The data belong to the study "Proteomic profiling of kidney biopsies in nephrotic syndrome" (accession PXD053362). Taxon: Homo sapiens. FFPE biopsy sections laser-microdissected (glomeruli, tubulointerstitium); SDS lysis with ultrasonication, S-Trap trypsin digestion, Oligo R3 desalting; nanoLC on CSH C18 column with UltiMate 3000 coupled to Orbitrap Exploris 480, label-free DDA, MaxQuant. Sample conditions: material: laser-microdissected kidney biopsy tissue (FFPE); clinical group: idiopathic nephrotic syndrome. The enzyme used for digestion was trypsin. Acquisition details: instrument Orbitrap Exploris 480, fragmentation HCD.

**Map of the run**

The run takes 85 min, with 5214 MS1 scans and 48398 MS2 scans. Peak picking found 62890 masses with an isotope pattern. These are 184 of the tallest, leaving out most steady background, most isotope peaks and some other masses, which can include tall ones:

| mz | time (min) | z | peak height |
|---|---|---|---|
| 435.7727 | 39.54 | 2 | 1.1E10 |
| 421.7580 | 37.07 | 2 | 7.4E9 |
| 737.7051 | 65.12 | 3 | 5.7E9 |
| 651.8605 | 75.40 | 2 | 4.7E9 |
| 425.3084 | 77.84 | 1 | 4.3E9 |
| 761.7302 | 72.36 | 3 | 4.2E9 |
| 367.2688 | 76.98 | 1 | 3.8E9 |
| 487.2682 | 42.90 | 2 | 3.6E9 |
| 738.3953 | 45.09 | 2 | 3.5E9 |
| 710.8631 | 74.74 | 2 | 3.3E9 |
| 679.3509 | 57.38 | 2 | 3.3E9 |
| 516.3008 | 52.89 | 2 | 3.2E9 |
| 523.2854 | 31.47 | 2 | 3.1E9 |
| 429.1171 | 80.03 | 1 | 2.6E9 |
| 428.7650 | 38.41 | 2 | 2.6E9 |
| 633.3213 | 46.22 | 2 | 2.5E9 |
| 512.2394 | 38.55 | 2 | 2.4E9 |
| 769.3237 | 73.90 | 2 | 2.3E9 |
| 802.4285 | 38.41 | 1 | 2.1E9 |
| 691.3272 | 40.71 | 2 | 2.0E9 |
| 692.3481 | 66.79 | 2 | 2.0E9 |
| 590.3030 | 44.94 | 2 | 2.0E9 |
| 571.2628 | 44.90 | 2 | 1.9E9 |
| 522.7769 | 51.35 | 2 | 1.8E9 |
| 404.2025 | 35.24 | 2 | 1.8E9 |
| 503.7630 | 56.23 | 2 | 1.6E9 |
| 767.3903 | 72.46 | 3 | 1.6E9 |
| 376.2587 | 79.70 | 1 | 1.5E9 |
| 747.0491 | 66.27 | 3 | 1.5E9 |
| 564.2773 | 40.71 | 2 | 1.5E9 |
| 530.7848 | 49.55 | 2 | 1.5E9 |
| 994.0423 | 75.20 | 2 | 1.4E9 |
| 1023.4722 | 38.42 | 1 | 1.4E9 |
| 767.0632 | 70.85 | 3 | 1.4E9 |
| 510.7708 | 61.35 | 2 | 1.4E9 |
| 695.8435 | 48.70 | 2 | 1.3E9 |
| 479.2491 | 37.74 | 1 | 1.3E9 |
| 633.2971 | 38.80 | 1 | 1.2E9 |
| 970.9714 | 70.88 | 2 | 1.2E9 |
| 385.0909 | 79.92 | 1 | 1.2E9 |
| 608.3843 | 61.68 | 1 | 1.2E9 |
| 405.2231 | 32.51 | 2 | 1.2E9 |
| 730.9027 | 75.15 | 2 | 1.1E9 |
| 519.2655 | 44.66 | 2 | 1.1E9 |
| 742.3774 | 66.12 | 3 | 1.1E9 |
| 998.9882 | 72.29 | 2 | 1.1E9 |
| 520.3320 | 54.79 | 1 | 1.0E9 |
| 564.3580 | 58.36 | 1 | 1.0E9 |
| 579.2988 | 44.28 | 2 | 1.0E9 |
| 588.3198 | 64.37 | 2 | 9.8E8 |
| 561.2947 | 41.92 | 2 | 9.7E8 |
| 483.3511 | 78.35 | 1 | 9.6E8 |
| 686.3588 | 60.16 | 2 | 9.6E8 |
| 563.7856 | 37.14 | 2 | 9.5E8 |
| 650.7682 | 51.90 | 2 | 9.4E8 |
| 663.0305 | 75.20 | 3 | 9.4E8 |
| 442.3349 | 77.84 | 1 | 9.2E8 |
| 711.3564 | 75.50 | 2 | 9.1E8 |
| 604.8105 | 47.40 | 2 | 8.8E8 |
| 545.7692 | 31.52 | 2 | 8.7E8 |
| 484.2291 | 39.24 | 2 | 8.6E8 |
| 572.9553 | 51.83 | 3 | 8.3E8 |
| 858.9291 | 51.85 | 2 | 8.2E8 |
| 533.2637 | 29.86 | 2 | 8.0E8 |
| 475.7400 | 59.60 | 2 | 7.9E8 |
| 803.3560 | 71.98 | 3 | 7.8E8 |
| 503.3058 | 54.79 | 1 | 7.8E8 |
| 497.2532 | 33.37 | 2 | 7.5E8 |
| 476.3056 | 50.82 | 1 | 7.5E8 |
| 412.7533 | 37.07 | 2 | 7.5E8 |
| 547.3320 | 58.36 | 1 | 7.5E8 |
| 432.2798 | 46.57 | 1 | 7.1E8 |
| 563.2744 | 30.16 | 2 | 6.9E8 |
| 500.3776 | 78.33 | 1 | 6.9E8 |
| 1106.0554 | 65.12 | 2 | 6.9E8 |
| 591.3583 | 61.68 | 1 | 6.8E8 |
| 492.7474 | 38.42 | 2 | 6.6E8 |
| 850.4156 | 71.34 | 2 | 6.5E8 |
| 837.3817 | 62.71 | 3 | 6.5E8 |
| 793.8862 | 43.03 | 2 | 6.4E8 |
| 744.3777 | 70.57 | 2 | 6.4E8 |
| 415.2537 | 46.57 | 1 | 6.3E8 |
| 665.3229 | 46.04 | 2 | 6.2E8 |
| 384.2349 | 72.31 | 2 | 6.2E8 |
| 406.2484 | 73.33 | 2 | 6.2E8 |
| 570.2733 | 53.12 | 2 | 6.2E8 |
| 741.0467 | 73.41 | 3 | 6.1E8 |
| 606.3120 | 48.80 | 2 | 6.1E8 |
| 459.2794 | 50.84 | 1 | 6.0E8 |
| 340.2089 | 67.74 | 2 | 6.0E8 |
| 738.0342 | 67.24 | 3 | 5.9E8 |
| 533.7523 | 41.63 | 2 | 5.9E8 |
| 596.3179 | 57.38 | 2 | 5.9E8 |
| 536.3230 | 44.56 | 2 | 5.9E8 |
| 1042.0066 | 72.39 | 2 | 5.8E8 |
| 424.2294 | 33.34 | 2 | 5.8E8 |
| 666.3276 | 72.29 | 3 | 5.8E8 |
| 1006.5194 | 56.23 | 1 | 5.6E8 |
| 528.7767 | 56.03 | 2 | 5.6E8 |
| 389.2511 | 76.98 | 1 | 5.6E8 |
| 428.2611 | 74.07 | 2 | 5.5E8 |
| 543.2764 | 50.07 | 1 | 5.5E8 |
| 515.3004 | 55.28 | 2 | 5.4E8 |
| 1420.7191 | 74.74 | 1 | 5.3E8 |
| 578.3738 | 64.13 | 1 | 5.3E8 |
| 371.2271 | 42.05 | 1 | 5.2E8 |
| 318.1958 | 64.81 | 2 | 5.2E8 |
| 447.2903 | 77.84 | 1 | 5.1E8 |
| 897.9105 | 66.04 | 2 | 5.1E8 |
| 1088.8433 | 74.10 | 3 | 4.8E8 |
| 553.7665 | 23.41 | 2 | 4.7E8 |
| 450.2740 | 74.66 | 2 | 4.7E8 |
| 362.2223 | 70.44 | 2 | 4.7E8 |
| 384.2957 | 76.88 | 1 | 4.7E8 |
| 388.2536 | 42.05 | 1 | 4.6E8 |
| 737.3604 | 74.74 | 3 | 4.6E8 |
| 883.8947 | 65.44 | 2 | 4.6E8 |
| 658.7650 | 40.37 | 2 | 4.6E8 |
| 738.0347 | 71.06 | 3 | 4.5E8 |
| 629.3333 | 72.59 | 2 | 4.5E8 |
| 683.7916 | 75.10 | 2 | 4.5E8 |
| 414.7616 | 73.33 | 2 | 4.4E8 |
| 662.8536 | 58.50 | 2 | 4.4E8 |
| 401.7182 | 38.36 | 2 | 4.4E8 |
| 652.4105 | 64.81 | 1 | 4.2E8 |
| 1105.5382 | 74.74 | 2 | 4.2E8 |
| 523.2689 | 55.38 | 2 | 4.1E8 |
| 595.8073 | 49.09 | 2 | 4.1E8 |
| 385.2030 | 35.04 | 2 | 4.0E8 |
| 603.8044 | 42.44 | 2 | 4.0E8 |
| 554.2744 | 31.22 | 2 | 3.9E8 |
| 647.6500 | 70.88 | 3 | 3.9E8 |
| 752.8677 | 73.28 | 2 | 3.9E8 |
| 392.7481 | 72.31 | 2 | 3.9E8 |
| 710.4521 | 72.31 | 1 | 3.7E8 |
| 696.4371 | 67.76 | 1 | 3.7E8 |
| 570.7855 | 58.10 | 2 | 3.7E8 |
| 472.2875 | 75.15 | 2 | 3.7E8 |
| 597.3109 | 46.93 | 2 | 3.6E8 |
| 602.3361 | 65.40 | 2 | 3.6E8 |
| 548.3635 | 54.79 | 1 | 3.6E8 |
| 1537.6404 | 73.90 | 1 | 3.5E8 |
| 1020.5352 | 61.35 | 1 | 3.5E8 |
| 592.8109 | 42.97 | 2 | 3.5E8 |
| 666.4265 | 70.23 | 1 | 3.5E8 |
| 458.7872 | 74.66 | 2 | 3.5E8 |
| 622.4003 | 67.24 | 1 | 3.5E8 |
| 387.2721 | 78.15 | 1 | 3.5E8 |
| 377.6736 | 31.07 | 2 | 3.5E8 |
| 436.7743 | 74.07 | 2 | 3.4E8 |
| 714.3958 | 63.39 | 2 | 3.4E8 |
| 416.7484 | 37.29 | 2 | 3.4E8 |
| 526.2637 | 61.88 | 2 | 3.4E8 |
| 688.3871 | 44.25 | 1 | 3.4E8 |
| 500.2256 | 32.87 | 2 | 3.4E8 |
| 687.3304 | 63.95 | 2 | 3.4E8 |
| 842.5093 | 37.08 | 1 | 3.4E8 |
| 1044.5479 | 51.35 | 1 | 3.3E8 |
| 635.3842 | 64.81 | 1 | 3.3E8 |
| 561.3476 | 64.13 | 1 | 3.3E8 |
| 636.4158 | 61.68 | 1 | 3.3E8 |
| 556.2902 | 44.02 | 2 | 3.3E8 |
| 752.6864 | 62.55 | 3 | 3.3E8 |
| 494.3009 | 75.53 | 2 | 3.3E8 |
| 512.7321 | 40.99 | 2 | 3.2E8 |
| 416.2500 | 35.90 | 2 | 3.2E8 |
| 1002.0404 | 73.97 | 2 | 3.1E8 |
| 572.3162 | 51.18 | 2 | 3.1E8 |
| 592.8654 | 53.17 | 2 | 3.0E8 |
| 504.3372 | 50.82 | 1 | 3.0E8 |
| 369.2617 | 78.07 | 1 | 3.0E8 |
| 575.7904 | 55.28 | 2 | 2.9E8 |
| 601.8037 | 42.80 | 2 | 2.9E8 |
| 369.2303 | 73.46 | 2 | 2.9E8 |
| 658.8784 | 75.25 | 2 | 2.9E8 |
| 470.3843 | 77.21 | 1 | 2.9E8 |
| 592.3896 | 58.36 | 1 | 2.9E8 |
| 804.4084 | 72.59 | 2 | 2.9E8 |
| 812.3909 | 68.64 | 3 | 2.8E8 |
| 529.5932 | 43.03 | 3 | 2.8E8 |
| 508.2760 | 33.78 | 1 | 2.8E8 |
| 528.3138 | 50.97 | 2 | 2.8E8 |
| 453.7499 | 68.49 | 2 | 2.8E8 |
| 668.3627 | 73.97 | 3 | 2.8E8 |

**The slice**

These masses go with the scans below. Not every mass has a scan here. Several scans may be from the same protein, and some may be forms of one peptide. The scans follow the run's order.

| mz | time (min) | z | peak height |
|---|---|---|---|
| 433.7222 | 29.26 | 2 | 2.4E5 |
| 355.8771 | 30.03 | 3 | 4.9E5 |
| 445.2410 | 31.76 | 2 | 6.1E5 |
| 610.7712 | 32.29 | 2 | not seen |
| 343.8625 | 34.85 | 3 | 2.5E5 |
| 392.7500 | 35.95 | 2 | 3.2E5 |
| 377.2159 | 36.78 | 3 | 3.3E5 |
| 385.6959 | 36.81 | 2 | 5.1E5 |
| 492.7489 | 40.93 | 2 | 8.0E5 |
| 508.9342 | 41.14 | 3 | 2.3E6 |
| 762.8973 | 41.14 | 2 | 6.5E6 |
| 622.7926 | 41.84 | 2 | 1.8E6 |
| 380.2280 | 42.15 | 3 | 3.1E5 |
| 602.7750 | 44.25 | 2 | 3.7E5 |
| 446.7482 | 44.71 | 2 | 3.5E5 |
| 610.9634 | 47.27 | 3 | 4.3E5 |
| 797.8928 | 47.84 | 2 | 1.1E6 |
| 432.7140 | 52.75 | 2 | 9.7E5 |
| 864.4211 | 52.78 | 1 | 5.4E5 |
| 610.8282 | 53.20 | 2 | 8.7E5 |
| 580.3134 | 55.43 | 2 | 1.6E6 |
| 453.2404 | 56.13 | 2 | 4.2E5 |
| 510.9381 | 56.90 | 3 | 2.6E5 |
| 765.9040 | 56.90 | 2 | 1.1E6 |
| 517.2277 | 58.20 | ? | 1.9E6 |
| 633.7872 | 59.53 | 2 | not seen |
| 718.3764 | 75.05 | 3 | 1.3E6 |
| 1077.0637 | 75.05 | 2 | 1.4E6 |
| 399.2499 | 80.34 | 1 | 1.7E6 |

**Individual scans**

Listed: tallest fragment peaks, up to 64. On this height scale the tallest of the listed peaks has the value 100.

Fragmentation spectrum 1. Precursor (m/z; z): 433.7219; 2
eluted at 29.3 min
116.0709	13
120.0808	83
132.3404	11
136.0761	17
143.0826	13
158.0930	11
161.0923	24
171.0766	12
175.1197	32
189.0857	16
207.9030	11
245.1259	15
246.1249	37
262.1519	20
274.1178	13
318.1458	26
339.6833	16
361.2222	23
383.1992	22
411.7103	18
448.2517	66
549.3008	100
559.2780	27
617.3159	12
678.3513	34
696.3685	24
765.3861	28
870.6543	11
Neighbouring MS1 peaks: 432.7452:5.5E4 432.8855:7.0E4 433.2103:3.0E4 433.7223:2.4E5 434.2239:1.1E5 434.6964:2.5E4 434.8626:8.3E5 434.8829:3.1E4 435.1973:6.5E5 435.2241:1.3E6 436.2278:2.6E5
Top candidate: TS(-h2o)FTSVSR
Match confidence: 70%
Not ruled out: T(-h2o)SFTSVSR (confidence 15%)
The peaks do not settle the modification site.
Ion assignments (first sequence): 120.0808 F immonium | 143.0826 a2 | 158.0930 y1-NH3 | 161.0923 internal TS-CO | 171.0766 b2 | 175.1197 y1 | 189.0857 internal TS | 245.1259 y2-NH3 | 262.1519 y2 | 318.1458 b3 | 339.6833 y6-H2O(2+) | 361.2222 y3 | 383.1992 y7(2+) | 448.2517 y4 | 549.3008 y5 | 696.3685 y6 | 765.3861 y7

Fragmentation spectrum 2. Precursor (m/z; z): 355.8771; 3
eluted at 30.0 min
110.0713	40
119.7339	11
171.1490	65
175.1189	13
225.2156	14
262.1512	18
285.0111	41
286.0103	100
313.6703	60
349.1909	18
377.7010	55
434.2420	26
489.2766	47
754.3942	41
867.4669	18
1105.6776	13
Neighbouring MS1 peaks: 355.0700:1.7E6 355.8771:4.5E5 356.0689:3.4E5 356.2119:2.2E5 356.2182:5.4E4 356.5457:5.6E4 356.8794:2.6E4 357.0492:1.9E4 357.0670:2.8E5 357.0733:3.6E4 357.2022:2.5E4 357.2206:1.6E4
Top candidate: VVLGAHNLSR
Match confidence: 99%
Not ruled out: none in contention
Ion assignments: 110.0713 H immonium | 171.1490 a2 | 175.1189 y1 | 262.1512 y2 | 313.6703 y5(2+) | 349.1909 y6(2+) | 377.7010 y7(2+) | 434.2420 y8(2+) | 489.2766 y4 | 754.3942 y7

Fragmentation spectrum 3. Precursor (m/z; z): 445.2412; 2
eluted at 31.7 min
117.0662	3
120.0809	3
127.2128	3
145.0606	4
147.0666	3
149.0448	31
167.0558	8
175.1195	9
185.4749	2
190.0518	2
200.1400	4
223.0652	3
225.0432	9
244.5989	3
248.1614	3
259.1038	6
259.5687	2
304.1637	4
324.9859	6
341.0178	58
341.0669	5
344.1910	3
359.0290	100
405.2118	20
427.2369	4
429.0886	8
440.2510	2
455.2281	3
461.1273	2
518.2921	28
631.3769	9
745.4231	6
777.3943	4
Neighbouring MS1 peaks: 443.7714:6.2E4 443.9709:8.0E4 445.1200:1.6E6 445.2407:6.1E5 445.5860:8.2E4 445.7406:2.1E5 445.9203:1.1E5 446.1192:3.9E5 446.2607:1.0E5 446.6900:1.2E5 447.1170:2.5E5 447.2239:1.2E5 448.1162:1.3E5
Top candidate: GSNLLTER
Match confidence: 99%
Not ruled out: none in contention
Ion assignments: 117.0662 a2 | 145.0606 b2 | 175.1195 y1 | 259.1038 b3 | 304.1637 y2 | 405.2118 y3 | 518.2921 y4 | 631.3769 y5 | 745.4231 y6

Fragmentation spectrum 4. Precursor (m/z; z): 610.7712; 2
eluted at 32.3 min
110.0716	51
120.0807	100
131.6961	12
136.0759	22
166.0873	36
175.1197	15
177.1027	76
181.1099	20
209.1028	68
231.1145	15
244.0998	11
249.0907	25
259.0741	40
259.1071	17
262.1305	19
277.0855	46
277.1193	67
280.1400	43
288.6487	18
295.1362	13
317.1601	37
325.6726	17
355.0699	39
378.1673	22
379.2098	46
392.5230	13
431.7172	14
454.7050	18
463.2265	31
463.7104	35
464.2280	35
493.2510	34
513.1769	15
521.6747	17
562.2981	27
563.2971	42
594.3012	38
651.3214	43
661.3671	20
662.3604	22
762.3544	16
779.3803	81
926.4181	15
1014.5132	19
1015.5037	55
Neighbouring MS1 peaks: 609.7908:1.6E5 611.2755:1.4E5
Top candidate: HAAVNTGQM(ox)EF
Match confidence: 99%
Not ruled out: none in contention
Ion assignments: 110.0716 H immonium | 120.0807 F immonium | 166.0873 y1 | 181.1099 a2 | 209.1028 b2 | 249.0907 internal M(ox)E-CO | 259.0741 internal M(ox)E-H2O | 262.1305 b3-H2O | 277.0855 internal M(ox)E | 277.1193 y2-H2O | 280.1400 b3 | 288.6487 b6-H2O(2+) | 317.1601 b7-H2O(2+) | 378.1673 y3-CH4SO | 379.2098 b4 | 454.7050 b9-H2O(2+) | 463.7104 b9(2+) | 493.2510 b5 | 594.3012 b6 | 651.3214 b7 | 762.3544 b8-NH3 | 779.3803 b8 | 926.4181 b9

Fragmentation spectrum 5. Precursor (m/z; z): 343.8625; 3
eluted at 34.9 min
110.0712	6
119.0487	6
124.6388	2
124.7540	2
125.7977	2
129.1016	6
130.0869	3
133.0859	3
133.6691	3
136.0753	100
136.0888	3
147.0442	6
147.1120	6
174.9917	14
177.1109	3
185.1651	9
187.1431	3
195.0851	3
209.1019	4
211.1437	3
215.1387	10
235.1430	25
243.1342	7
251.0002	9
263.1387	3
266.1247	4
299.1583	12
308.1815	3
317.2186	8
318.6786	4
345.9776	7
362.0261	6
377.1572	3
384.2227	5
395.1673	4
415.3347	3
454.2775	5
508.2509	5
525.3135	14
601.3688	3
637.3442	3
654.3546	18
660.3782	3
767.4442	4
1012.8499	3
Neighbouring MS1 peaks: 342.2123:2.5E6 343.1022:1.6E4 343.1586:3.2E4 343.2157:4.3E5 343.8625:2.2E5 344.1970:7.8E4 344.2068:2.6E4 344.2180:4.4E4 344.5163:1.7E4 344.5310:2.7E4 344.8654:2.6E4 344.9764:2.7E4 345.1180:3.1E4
Top candidate: YVLEAHGLK
Match confidence: 99%
Not ruled out: none in contention
Ion assignments: 110.0712 H immonium | 129.1016 y1-H2O | 130.0869 y1-NH3 | 136.0753 Y immonium | 147.1120 y1 | 209.1019 internal AH | 215.1387 internal LE-CO | 235.1430 a2 | 243.1342 internal LE | 263.1387 b2 | 266.1247 internal AHG | 317.2186 y3 | 318.6786 y6-H2O(2+) | 384.2227 y7(2+) | 395.1673 internal EAHG | 454.2775 y4 | 525.3135 y5 | 654.3546 y6 | 767.4442 y7

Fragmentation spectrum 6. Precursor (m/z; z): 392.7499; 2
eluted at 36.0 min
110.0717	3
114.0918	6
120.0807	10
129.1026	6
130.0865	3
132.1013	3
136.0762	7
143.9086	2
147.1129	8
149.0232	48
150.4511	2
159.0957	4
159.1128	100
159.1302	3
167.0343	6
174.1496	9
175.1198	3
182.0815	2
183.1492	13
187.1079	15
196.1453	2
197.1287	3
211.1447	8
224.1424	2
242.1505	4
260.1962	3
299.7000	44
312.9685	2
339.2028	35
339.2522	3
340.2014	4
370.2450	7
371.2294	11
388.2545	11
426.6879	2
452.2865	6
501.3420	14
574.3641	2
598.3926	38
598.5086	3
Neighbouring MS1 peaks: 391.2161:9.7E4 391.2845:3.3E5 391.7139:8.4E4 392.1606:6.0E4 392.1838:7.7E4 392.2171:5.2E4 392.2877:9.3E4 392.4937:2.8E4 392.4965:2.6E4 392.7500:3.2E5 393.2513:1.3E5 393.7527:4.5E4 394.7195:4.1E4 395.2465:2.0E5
Top candidate: SVPIQIK
Match confidence: 99%
Not ruled out: none in contention
Ion assignments: 129.1026 y1-H2O | 130.0865 y1-NH3 | 147.1129 y1 | 159.1128 a2 | 183.1492 internal PI-CO | 187.1079 b2 | 197.1287 internal VP | 211.1447 internal PI | 242.1505 internal IQ | 260.1962 y2 | 299.7000 y5(2+) | 339.2028 internal PIQ | 370.2450 y3-H2O | 371.2294 y3-NH3 | 388.2545 y3 | 452.2865 internal PIQI | 501.3420 y4 | 598.3926 y5

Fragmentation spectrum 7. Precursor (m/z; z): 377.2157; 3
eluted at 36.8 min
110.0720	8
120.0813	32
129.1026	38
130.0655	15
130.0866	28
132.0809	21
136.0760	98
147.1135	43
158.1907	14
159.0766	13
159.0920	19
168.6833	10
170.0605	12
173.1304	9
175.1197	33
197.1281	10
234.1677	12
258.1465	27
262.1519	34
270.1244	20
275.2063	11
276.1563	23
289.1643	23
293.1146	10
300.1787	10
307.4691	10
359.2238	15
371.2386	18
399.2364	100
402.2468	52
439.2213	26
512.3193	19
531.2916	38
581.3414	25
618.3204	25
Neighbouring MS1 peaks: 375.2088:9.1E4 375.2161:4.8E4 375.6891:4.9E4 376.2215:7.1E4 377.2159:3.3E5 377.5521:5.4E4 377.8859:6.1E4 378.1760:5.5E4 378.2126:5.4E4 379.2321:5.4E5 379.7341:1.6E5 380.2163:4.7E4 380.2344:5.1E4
Top candidate: not identified

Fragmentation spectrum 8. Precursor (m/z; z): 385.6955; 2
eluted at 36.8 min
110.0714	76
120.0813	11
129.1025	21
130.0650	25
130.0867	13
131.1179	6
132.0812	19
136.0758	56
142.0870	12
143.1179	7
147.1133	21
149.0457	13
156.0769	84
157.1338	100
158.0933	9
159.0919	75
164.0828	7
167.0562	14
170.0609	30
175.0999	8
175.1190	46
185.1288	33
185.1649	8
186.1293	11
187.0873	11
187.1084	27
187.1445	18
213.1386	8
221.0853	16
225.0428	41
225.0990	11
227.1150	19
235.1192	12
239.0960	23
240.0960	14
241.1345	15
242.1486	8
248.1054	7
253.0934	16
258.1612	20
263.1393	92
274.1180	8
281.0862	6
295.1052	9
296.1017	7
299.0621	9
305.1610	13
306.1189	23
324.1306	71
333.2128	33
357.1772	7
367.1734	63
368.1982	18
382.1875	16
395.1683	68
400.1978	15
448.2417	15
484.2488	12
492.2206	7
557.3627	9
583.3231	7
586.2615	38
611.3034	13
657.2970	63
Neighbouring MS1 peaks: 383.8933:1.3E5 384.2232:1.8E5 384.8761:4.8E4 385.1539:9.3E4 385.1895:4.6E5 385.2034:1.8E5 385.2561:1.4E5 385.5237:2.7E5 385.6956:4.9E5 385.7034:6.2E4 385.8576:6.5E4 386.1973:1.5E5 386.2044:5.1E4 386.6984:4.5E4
Top candidate: LAADHPF
Match confidence: 90%
Not ruled out: none in contention
Ion assignments: 110.0714 H immonium | 120.0813 F immonium | 157.1338 a2 | 185.1288 b2 | 263.1393 y2 | 324.1306 internal ADH | 382.1875 y3-H2O | 395.1683 internal AADH | 400.1978 y3 | 586.2615 y5 | 657.2970 y6

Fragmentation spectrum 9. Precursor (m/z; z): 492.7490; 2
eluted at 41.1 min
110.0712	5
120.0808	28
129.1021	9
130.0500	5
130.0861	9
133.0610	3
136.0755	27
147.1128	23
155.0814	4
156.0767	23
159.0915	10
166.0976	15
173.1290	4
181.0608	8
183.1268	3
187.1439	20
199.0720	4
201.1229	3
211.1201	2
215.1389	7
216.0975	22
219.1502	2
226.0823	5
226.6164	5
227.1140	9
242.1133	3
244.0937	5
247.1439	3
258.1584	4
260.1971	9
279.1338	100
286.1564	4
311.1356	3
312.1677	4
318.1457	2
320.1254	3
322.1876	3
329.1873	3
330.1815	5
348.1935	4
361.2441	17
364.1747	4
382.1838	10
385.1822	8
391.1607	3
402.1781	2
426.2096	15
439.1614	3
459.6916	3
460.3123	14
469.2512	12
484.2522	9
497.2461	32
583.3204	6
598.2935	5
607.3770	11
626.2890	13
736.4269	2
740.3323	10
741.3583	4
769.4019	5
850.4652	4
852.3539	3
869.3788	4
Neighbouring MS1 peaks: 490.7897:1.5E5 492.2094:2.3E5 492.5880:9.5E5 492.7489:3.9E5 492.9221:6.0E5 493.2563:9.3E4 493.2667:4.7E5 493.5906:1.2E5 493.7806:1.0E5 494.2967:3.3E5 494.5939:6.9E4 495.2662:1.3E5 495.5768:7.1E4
Top candidate: unassigned

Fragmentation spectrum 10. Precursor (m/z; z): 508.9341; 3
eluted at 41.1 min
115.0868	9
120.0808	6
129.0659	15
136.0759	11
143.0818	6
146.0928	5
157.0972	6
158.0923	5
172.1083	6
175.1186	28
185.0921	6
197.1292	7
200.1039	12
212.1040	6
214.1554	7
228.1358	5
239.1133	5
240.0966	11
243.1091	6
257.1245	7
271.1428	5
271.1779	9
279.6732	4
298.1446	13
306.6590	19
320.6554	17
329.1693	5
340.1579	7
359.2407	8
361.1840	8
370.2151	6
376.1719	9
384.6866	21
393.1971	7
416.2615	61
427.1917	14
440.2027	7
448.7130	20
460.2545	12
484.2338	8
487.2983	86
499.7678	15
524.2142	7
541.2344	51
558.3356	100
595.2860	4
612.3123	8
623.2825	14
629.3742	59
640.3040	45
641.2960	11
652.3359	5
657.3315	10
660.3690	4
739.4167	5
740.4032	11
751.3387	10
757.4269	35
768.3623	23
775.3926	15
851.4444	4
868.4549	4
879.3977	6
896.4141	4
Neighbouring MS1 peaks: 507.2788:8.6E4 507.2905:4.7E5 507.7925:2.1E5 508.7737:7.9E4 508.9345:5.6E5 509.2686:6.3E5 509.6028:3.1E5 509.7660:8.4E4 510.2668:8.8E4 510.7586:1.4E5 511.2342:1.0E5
Top candidate: SPNQNVQQAAAGALR
Match confidence: 95%
Not ruled out: none in contention
Ion assignments: 115.0868 internal AA-CO | 129.0659 internal AG | 143.0818 internal AA | 157.0972 a2 | 158.0923 y1-NH3 | 172.1083 internal QA-CO | 175.1186 y1 | 185.0921 b2 | 200.1039 internal QA | 212.1040 internal PN | 228.1358 internal VQ | 243.1091 internal NQ | 257.1245 internal QQ | 271.1428 a3 | 271.1779 y2-NH3 | 279.6732 y6(2+) | 359.2407 y3 | 416.2615 y4 | 427.1917 b4 | 487.2983 y5 | 524.2142 b5-NH3 | 541.2344 b5 | 558.3356 y6 | 612.3123 a6 | 623.2825 b6-NH3 | 629.3742 y7 | 640.3040 b6 | 740.4032 y8-NH3 | 751.3387 b7-NH3 | 757.4269 y8 | 768.3623 b7 | 868.4549 y9-NH3 | 879.3977 b8-NH3 | 896.4141 b8

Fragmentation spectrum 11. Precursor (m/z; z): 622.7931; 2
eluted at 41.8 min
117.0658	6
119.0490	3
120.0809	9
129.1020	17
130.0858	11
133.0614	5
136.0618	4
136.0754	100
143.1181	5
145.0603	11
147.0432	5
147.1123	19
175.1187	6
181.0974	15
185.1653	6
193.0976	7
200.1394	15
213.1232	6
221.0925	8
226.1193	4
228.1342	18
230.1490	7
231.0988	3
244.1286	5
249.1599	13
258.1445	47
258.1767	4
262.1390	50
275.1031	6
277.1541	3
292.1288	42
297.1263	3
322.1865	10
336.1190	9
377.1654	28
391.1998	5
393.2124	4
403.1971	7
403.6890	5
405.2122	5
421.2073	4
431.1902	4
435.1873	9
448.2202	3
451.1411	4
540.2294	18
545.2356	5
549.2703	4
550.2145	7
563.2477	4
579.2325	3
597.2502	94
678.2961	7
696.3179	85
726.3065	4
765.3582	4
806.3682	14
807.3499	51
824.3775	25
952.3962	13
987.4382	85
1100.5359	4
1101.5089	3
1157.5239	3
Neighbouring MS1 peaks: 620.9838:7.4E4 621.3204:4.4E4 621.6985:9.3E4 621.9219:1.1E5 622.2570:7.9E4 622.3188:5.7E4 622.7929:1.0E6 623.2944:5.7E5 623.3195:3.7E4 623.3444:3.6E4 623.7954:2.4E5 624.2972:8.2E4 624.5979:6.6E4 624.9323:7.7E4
Top candidate: SGIYQVGYDDK
Match confidence: 99%
Not ruled out: none in contention
Ion assignments: 117.0658 a2 | 129.1020 y1-H2O | 130.0858 y1-NH3 | 136.0754 Y immonium | 145.0603 b2 | 147.1123 y1 | 193.0976 internal GY-CO | 200.1394 internal QV-CO | 221.0925 internal GY | 228.1342 internal QV | 230.1490 a3 | 244.1286 y2-H2O | 249.1599 internal IY-CO | 258.1445 b3 | 262.1390 y2 | 277.1541 internal IY | 292.1288 internal YQ | 336.1190 internal GYD | 377.1654 y3 | 391.1998 internal YQV | 393.2124 a4 | 403.1971 b4-H2O | 403.6890 y7-H2O(2+) | 405.2122 internal IYQ | 421.2073 b4 | 435.1873 internal VGYD | 448.2202 internal YQVG | 540.2294 y4 | 549.2703 b5 | 597.2502 y5 | 696.3179 y6 | 806.3682 y7-H2O | 807.3499 y7-NH3 | 824.3775 y7 | 987.4382 y8

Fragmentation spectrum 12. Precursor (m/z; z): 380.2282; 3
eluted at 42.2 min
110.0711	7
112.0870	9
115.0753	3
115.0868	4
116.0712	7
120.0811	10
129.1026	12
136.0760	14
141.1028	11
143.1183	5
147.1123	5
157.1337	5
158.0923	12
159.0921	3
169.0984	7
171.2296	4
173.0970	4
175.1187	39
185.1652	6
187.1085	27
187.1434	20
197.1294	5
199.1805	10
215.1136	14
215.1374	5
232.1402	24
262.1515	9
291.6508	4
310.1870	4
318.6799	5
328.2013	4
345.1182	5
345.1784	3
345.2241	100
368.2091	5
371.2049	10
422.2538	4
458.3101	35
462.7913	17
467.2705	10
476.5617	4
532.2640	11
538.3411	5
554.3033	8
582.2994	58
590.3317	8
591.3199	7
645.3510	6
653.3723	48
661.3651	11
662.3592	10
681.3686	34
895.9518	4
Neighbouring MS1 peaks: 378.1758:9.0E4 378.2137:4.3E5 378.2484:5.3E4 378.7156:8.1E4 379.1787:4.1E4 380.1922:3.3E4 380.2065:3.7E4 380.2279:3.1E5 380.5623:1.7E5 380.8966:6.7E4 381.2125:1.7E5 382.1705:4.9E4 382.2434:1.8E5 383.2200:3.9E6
Top candidate: DVRPNVILGR
Match confidence: 99%
Not ruled out: none in contention
Ion assignments: 112.0870 R-NH3 immonium | 158.0923 y1-NH3 | 175.1187 y1 | 187.1085 a2 | 215.1136 y2-NH3 | 232.1402 y2 | 291.6508 b5(2+) | 328.2013 y3-NH3 | 345.2241 y3 | 371.2049 b3 | 458.3101 y4 | 462.7913 y8(2+) | 467.2705 internal VRPN | 554.3033 a5 | 582.2994 b5 | 653.3723 a6 | 681.3686 b6

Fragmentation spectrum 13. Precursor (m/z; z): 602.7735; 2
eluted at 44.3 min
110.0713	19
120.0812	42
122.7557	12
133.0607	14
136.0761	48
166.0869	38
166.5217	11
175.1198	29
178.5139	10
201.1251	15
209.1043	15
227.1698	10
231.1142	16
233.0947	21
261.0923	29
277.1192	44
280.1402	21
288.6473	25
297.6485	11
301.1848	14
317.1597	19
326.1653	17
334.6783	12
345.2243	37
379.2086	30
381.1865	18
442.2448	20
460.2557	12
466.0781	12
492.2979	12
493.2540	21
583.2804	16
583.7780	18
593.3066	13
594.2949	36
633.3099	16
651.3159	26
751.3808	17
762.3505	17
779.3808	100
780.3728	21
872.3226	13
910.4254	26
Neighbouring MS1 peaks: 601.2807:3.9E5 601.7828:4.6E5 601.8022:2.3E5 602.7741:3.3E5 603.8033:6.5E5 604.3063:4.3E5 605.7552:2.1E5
Compared with scan 4, this peptide measures about 16.00 Da lighter. Shared peaks include scan 4's b2, b3, b4, b5, b6, b7, b8 and y1. Moved by the same mass: scan 4's b9 to 910.4254.
Top candidate: HAAVNTGQMEF
Match confidence: 99%
Not ruled out: none in contention
Ion assignments: 110.0713 H immonium | 120.0812 F immonium | 166.0869 y1 | 209.1043 b2 | 233.0947 internal ME-CO | 261.0923 internal ME | 277.1192 y2-H2O | 280.1402 b3 | 288.6473 b6-H2O(2+) | 297.6485 b6(2+) | 317.1597 b7-H2O(2+) | 326.1653 b7(2+) | 379.2086 b4 | 381.1865 b8-H2O(2+) | 493.2540 b5 | 594.2949 b6 | 633.3099 b7-H2O | 651.3159 b7 | 751.3808 a8 | 762.3505 b8-NH3 | 779.3808 b8 | 910.4254 b9

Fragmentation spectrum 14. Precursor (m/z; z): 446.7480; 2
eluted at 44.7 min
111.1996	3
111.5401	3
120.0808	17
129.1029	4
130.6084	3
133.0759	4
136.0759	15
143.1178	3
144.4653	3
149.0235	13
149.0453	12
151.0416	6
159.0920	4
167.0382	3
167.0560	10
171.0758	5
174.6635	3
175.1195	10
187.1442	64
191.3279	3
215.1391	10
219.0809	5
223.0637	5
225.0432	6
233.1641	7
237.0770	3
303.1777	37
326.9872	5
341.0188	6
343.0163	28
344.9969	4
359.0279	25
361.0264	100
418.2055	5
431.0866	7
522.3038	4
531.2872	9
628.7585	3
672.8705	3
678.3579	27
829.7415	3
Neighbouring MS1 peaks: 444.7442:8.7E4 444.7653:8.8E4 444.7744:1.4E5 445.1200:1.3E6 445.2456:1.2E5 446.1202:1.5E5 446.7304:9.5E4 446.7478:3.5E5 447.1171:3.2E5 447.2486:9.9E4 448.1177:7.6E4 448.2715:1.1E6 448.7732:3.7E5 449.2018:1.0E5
Top candidate: TLFIDQR
Match confidence: 98%
Not ruled out: none in contention
Ion assignments: 120.0808 F immonium | 175.1195 y1 | 187.1442 a2 | 215.1391 b2 | 303.1777 y2 | 418.2055 y3 | 531.2872 y4 | 678.3579 y5

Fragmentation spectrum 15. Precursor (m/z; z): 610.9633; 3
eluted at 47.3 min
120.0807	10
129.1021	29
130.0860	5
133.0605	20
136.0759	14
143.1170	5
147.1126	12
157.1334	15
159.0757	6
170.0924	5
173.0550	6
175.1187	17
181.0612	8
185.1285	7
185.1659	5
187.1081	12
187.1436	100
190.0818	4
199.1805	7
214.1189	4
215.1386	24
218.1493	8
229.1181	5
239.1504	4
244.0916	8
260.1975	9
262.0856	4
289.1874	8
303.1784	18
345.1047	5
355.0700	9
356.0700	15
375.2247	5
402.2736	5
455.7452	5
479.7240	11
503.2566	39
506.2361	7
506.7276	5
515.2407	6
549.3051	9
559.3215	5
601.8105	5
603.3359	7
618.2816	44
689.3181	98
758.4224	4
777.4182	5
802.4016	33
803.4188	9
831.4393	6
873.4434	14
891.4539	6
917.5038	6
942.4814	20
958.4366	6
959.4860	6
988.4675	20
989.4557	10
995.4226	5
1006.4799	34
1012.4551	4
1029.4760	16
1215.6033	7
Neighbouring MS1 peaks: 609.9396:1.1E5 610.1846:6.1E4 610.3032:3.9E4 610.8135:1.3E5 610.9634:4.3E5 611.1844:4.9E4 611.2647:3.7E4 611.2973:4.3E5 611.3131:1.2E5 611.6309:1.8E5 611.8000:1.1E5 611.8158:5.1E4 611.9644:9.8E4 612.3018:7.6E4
Top candidate: KQC(cam)ANLQN(deam)AIADAEQR
Match confidence: 90%
Not ruled out: KQC(cam)AN(deam)LQNAIADAEQR (confidence 5%)
The peaks do not settle the modification site.
Ion assignments (first sequence): 120.0807 b2-H2O(2+) | 157.1334 internal AI-CO | 175.1187 y1 | 185.1285 internal AI | 239.1504 b2-H2O | 244.0916 internal QN(deam) | 303.1784 y2 | 479.7240 b8(2+) | 503.2566 y4 | 506.2361 b9-H2O(2+) | 506.7276 b9-NH3(2+) | 515.2407 b9(2+) | 618.2816 y5 | 689.3181 y6 | 802.4016 y7 | 873.4434 y8 | 958.4366 b8 | 988.4675 y9 | 1012.4551 b9-NH3 | 1029.4760 b9

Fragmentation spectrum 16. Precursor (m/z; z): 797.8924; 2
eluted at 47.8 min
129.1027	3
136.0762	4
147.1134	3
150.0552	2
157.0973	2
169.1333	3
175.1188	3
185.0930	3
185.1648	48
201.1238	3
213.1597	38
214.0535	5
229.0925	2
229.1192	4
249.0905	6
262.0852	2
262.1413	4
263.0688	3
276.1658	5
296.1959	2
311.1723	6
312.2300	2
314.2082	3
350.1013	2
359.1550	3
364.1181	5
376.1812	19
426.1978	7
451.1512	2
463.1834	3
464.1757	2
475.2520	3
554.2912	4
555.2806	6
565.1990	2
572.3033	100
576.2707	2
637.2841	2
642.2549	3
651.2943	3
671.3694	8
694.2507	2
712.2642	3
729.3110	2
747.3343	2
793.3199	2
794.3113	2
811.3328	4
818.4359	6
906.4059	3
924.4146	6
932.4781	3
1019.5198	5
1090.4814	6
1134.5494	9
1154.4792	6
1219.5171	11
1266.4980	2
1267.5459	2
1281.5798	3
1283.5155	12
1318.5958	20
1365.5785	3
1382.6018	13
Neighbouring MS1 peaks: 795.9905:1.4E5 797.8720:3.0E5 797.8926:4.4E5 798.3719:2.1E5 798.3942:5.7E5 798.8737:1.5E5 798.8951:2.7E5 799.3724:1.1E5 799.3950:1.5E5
Top candidate: IVTM(ox)DSNFVPVNDK
Match confidence: 99%
Not ruled out: none in contention
Ion assignments: 129.1027 y1-H2O | 147.1134 y1 | 185.1648 a2 | 201.1238 internal VT | 213.1597 b2 | 249.0905 internal TM(ox) | 262.1413 y2 | 263.0688 internal M(ox)D | 296.1959 b3-H2O | 311.1723 internal PVN | 314.2082 b3 | 350.1013 internal M(ox)DS | 359.1550 y3-NH3 | 364.1181 internal TM(ox)D | 376.1812 y3 | 426.1978 internal PVND | 451.1512 internal TM(ox)DS | 463.1834 internal VTM(ox)D | 464.1757 internal DSNF | 475.2520 y4 | 554.2912 y5-H2O | 555.2806 y5-NH3 | 572.3033 y5 | 576.2707 b5 | 671.3694 y6 | 818.4359 y7 | 906.4059 b8-H2O | 924.4146 b8 | 932.4781 y8 | 1019.5198 y9 | 1134.5494 y10 | 1281.5798 y11 | 1365.5785 y12-NH3

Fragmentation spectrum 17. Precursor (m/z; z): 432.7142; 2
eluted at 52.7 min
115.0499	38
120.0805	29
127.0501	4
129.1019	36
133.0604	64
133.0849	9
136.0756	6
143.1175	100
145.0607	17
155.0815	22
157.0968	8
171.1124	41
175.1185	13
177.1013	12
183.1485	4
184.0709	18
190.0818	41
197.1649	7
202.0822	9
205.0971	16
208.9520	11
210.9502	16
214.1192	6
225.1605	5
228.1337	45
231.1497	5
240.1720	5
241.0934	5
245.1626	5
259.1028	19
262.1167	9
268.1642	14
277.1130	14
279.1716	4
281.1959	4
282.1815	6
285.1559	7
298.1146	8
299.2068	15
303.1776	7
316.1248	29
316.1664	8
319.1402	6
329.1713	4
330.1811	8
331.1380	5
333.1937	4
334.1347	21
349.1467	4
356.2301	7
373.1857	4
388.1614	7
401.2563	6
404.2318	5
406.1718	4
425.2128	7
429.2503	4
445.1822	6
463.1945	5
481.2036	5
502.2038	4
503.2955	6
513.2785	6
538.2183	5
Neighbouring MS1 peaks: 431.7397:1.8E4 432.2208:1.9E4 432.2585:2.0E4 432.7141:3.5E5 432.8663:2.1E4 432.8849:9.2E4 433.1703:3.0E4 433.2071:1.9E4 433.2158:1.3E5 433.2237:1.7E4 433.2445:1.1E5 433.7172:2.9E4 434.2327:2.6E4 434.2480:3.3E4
Top candidate: GLGVGFGSGGG
Match confidence: 99%
Not ruled out: none in contention
Ion assignments: 115.0499 y2-H2O | 120.0805 F immonium | 127.0501 internal GS-H2O | 129.1019 internal GV-CO | 133.0604 y2 | 143.1175 a2 | 145.0607 internal GS | 157.0968 internal GV | 171.1124 b2 | 177.1013 internal GF-CO | 184.0709 internal GSG-H2O | 190.0818 y3 | 202.0822 internal GSG | 205.0971 internal GF | 214.1192 internal GVG | 228.1337 b3 | 259.1028 y4-H2O | 262.1167 internal GFG | 277.1130 y4 | 316.1248 y5-H2O | 334.1347 y5 | 349.1467 internal GFGS | 463.1945 y6-H2O | 481.2036 y6 | 513.2785 b6-H2O | 538.2183 y7

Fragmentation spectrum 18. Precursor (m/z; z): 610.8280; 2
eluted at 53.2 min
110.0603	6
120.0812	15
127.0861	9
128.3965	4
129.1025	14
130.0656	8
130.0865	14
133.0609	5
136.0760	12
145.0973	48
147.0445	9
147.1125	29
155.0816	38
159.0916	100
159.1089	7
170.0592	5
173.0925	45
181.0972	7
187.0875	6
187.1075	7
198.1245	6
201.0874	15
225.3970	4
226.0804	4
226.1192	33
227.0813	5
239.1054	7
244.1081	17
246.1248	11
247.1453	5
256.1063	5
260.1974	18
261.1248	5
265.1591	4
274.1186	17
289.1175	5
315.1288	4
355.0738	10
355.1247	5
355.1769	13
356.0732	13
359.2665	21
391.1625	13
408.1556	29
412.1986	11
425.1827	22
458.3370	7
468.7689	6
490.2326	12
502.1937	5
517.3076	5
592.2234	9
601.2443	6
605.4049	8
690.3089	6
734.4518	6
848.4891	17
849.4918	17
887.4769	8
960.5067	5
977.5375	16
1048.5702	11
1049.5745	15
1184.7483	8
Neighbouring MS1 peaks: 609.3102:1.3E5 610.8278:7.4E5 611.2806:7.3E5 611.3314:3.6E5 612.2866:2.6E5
Top candidate: no reliable match

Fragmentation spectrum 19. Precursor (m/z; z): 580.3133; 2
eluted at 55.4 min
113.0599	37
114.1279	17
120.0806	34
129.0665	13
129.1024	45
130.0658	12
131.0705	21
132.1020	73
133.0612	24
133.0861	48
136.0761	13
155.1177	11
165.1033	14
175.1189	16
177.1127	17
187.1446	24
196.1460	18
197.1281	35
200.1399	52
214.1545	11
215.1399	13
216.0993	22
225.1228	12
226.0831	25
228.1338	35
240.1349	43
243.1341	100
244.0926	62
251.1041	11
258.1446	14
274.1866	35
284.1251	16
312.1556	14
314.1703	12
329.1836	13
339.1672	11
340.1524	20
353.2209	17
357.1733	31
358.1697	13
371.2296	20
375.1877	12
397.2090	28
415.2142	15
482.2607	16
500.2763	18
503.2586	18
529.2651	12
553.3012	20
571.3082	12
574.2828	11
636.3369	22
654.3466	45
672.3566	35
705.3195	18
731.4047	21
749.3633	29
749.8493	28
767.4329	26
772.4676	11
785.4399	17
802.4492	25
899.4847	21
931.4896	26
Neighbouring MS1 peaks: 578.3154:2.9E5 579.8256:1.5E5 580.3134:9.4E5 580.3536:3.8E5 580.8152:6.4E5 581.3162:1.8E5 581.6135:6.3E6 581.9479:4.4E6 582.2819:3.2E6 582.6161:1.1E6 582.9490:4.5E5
Top candidate: EKLEATINEL
Match confidence: 99%
Not ruled out: none in contention
Ion assignments: 132.1020 y1 | 240.1349 b2-H2O | 243.1341 y2-H2O | 258.1446 b2 | 314.1703 internal LEA | 329.1836 internal TIN | 353.2209 b3-H2O | 357.1733 y3-H2O | 371.2296 b3 | 375.1877 y3 | 482.2607 b4-H2O | 500.2763 b4 | 553.3012 b5-H2O | 571.3082 b5 | 654.3466 b6-H2O | 672.3566 b6 | 767.4329 b7-H2O | 785.4399 b7 | 899.4847 b8

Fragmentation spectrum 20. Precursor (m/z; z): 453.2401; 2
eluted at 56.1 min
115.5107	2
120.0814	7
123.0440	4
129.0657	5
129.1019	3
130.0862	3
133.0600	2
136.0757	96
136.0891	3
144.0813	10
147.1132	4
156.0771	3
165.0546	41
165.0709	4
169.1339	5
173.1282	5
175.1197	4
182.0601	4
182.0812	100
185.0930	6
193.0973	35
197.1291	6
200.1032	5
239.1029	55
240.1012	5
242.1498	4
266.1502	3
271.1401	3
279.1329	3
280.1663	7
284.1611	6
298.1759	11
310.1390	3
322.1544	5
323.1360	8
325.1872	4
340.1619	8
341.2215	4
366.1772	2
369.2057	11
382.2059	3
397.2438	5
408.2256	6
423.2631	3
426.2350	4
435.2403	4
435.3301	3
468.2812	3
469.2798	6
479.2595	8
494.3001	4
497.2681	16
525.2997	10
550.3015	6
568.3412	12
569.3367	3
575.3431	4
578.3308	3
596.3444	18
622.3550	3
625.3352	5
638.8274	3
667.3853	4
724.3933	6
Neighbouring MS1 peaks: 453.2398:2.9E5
Top candidate: VPSLAGAAGY
Match confidence: 99%
Not ruled out: none in contention
Ion assignments: 129.0657 internal AG | 136.0757 Y immonium | 169.1339 a2 | 182.0812 y1 | 185.0930 internal PS | 197.1291 b2 | 200.1032 internal AGA | 239.1029 y2 | 242.1498 internal LAG | 266.1502 b3-H2O | 271.1401 internal AGAA | 280.1663 internal PSL-H2O | 284.1611 b3 | 298.1759 internal PSL | 310.1390 y3 | 397.2438 b4 | 426.2350 internal PSLAG | 468.2812 b5 | 497.2681 internal PSLAGA | 525.2997 b6 | 568.3412 a7 | 578.3308 b7-H2O | 596.3444 b7 | 667.3853 b8 | 724.3933 b9

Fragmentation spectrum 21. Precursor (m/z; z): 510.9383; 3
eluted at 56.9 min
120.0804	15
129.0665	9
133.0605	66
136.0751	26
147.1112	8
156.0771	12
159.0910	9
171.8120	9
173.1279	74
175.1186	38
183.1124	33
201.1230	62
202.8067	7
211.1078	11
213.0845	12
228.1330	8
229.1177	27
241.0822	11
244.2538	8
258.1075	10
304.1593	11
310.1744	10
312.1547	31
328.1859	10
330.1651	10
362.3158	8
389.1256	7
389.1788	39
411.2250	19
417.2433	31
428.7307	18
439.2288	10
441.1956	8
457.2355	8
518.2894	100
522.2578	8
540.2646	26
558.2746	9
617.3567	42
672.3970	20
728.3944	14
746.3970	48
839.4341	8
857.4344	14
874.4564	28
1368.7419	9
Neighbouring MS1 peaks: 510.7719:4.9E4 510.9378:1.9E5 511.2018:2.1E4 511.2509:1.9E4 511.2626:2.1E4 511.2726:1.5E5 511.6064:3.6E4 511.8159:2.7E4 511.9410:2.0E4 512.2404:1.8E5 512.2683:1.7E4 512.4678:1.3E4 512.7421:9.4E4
Top candidate: EVVETVQEVTLER
Match confidence: 99%
Not ruled out: none in contention
Ion assignments: 175.1186 y1 | 201.1230 a2 | 211.1078 b2-H2O | 228.1330 internal VQ | 229.1177 b2 | 258.1075 internal QE | 304.1593 y2 | 310.1744 b3-H2O | 312.1547 internal VET-H2O | 328.1859 b3 | 330.1651 internal VET | 417.2433 y3 | 428.7307 y7-H2O(2+) | 518.2894 y4 | 540.2646 b5-H2O | 558.2746 b5 | 617.3567 y5 | 728.3944 y6-H2O | 746.3970 y6 | 857.4344 y7-NH3 | 874.4564 y7

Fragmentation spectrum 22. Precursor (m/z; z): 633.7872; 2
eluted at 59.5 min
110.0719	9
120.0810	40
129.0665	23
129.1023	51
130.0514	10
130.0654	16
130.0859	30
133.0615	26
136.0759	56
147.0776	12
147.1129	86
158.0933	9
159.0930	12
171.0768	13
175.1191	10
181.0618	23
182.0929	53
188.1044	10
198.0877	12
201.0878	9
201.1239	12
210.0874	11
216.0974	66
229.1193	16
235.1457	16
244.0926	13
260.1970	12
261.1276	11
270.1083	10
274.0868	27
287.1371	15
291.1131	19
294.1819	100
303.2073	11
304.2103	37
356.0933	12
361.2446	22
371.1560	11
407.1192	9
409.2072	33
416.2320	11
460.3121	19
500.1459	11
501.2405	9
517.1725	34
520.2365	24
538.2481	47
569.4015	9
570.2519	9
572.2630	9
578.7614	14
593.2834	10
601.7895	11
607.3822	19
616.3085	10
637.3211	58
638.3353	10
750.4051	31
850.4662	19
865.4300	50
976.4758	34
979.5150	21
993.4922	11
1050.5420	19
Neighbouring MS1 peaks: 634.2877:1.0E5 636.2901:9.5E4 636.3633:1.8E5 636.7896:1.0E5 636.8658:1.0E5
Top candidate: (fo)-NMQDLVEDFK
Match confidence: 90%
Not ruled out: none in contention
Ion assignments: 120.0810 F immonium | 129.1023 y1-H2O | 130.0859 y1-NH3 | 147.1129 y1 | 201.1239 internal DL-CO | 216.0974 internal QD-CO | 229.1193 internal DL | 244.0926 internal QD | 274.0868 b2 | 294.1819 y2 | 409.2072 y3 | 500.1459 b4-NH3 | 517.1725 b4 | 520.2365 y4-H2O | 538.2481 y4 | 637.3211 y5 | 750.4051 y6 | 865.4300 y7 | 993.4922 y8

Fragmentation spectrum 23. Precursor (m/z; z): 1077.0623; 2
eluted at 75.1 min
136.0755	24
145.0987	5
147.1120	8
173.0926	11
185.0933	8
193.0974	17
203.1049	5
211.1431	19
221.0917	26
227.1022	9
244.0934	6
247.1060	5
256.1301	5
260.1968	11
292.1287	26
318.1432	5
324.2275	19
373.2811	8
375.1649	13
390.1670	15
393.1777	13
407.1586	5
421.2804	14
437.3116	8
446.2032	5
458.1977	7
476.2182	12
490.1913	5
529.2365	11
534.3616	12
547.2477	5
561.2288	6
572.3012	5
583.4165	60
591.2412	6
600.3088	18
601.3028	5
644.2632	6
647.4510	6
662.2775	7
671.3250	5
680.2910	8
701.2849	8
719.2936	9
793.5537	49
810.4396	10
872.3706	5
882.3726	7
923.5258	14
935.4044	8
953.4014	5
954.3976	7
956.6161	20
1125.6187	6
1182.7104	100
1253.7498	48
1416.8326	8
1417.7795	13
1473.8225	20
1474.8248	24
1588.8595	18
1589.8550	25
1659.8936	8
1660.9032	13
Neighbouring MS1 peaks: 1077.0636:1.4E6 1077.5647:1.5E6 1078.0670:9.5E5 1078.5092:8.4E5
Top candidate: GYATTADGYAPEYPLPLIIK
Match confidence: 99%
Not ruled out: none in contention
Ion assignments: 136.0755 Y immonium | 145.0987 internal AT-CO | 147.1120 y1 | 173.0926 internal AT | 193.0974 a2 | 211.1431 internal PL | 221.0917 b2 | 227.1022 internal PE | 244.0934 internal ADG | 260.1968 y2 | 292.1287 b3 | 324.2275 internal LPL | 373.2811 y3 | 375.1649 b4-H2O | 390.1670 internal PEY | 393.1777 b4 | 407.1586 internal ADGY | 421.2804 internal PLPL | 437.3116 internal LPLI | 476.2182 b5-H2O | 534.3616 internal PLPLI | 547.2477 b6-H2O | 583.4165 y5 | 647.4510 internal PLPLII | 662.2775 b7-H2O | 680.2910 b7 | 719.2936 b8-H2O | 793.5537 y7 | 953.4014 b10-H2O | 956.6161 y8 | 1182.7104 y10 | 1253.7498 y11 | 1473.8225 y13 | 1474.8248 y13 M+1 | 1588.8595 y14 | 1589.8550 y14 M+1 | 1659.8936 y15 | 1660.9032 y15 M+1

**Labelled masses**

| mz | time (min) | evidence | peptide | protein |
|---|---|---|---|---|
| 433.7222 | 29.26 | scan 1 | TS(-h2o)FTSVSR (site uncertain) | KRT5 (or a close relative), a contaminant |
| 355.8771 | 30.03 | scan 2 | VVLGAHNLSR | ELANE |
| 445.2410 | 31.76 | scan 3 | GSNLLTER | GGCT |
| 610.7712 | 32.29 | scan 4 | HAAVNTGQM(ox)EF | ALOX12B |
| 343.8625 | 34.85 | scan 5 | YVLEAHGLK | HAL |
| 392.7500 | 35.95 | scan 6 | SVPIQIK | DSC1, a contaminant |
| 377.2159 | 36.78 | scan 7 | unlabelled | - |
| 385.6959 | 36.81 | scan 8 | LAADHPF | GSDMA |
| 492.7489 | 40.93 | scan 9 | unlabelled | - |
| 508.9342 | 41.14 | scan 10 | SPNQNVQQAAAGALR | PKP1 |
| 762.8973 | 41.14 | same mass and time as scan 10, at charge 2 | SPNQNVQQAAAGALR | PKP1 |
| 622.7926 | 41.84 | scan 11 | SGIYQVGYDDK | SERPINA12 |
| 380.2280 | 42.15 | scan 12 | DVRPNVILGR | DSC1, a contaminant |
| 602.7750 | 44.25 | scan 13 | HAAVNTGQMEF | ALOX12B |
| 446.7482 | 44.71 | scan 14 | TLFIDQR | SERPINA12 |
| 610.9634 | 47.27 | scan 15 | KQC(cam)ANLQN(deam)AIADAEQR (site uncertain) | KRT5 (or a close relative), a contaminant |
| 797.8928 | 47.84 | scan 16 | IVTM(ox)DSNFVPVNDK | A2ML1 |
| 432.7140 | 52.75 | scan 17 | GLGVGFGSGGG | KRT5 (or a close relative), a contaminant |
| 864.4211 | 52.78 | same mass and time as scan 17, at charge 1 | GLGVGFGSGGG | KRT5 (or a close relative), a contaminant |
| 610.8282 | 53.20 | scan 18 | unlabelled | - |
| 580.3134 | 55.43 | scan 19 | EKLEATINEL | TXN |
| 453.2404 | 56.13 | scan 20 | VPSLAGAAGY | KRT36 (or a close relative), a contaminant |
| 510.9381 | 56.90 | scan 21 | EVVETVQEVTLER | GSDMA |
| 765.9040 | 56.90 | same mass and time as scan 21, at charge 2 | EVVETVQEVTLER | GSDMA |
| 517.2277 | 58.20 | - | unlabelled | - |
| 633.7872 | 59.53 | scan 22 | (fo)-NMQDLVEDFK | KRT5 (or a close relative), a contaminant |
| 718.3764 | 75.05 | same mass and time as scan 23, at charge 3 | GYATTADGYAPEYPLPLIIK | DSC1, a contaminant |
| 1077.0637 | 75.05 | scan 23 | GYATTADGYAPEYPLPLIIK | DSC1, a contaminant |
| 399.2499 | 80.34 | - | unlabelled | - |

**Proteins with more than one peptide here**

- Scans 1, 15, 17 and 22: 4 peptides of Keratin, type II cytoskeletal 5 (KRT5, P13647), a common contaminant. These scans cover residues 30-37, 246-255, 405-420 and 560-570 of its 590 residues.
- Scans 6, 12 and 23: 3 peptides of Desmocollin-1 (DSC1, Q08554), a common contaminant. These scans cover residues 212-231, 643-649 and 682-691 of its 894 residues.
- Scans 8 and 21: 2 peptides of Gasdermin-A (GSDMA, Q96QA5). These scans cover residues 133-139 and 155-167 of its 445 residues.
- Scans 11 and 14: 2 peptides of Serpin A12 (SERPINA12, Q8IW75). These scans cover residues 137-143 and 244-254 of its 414 residues.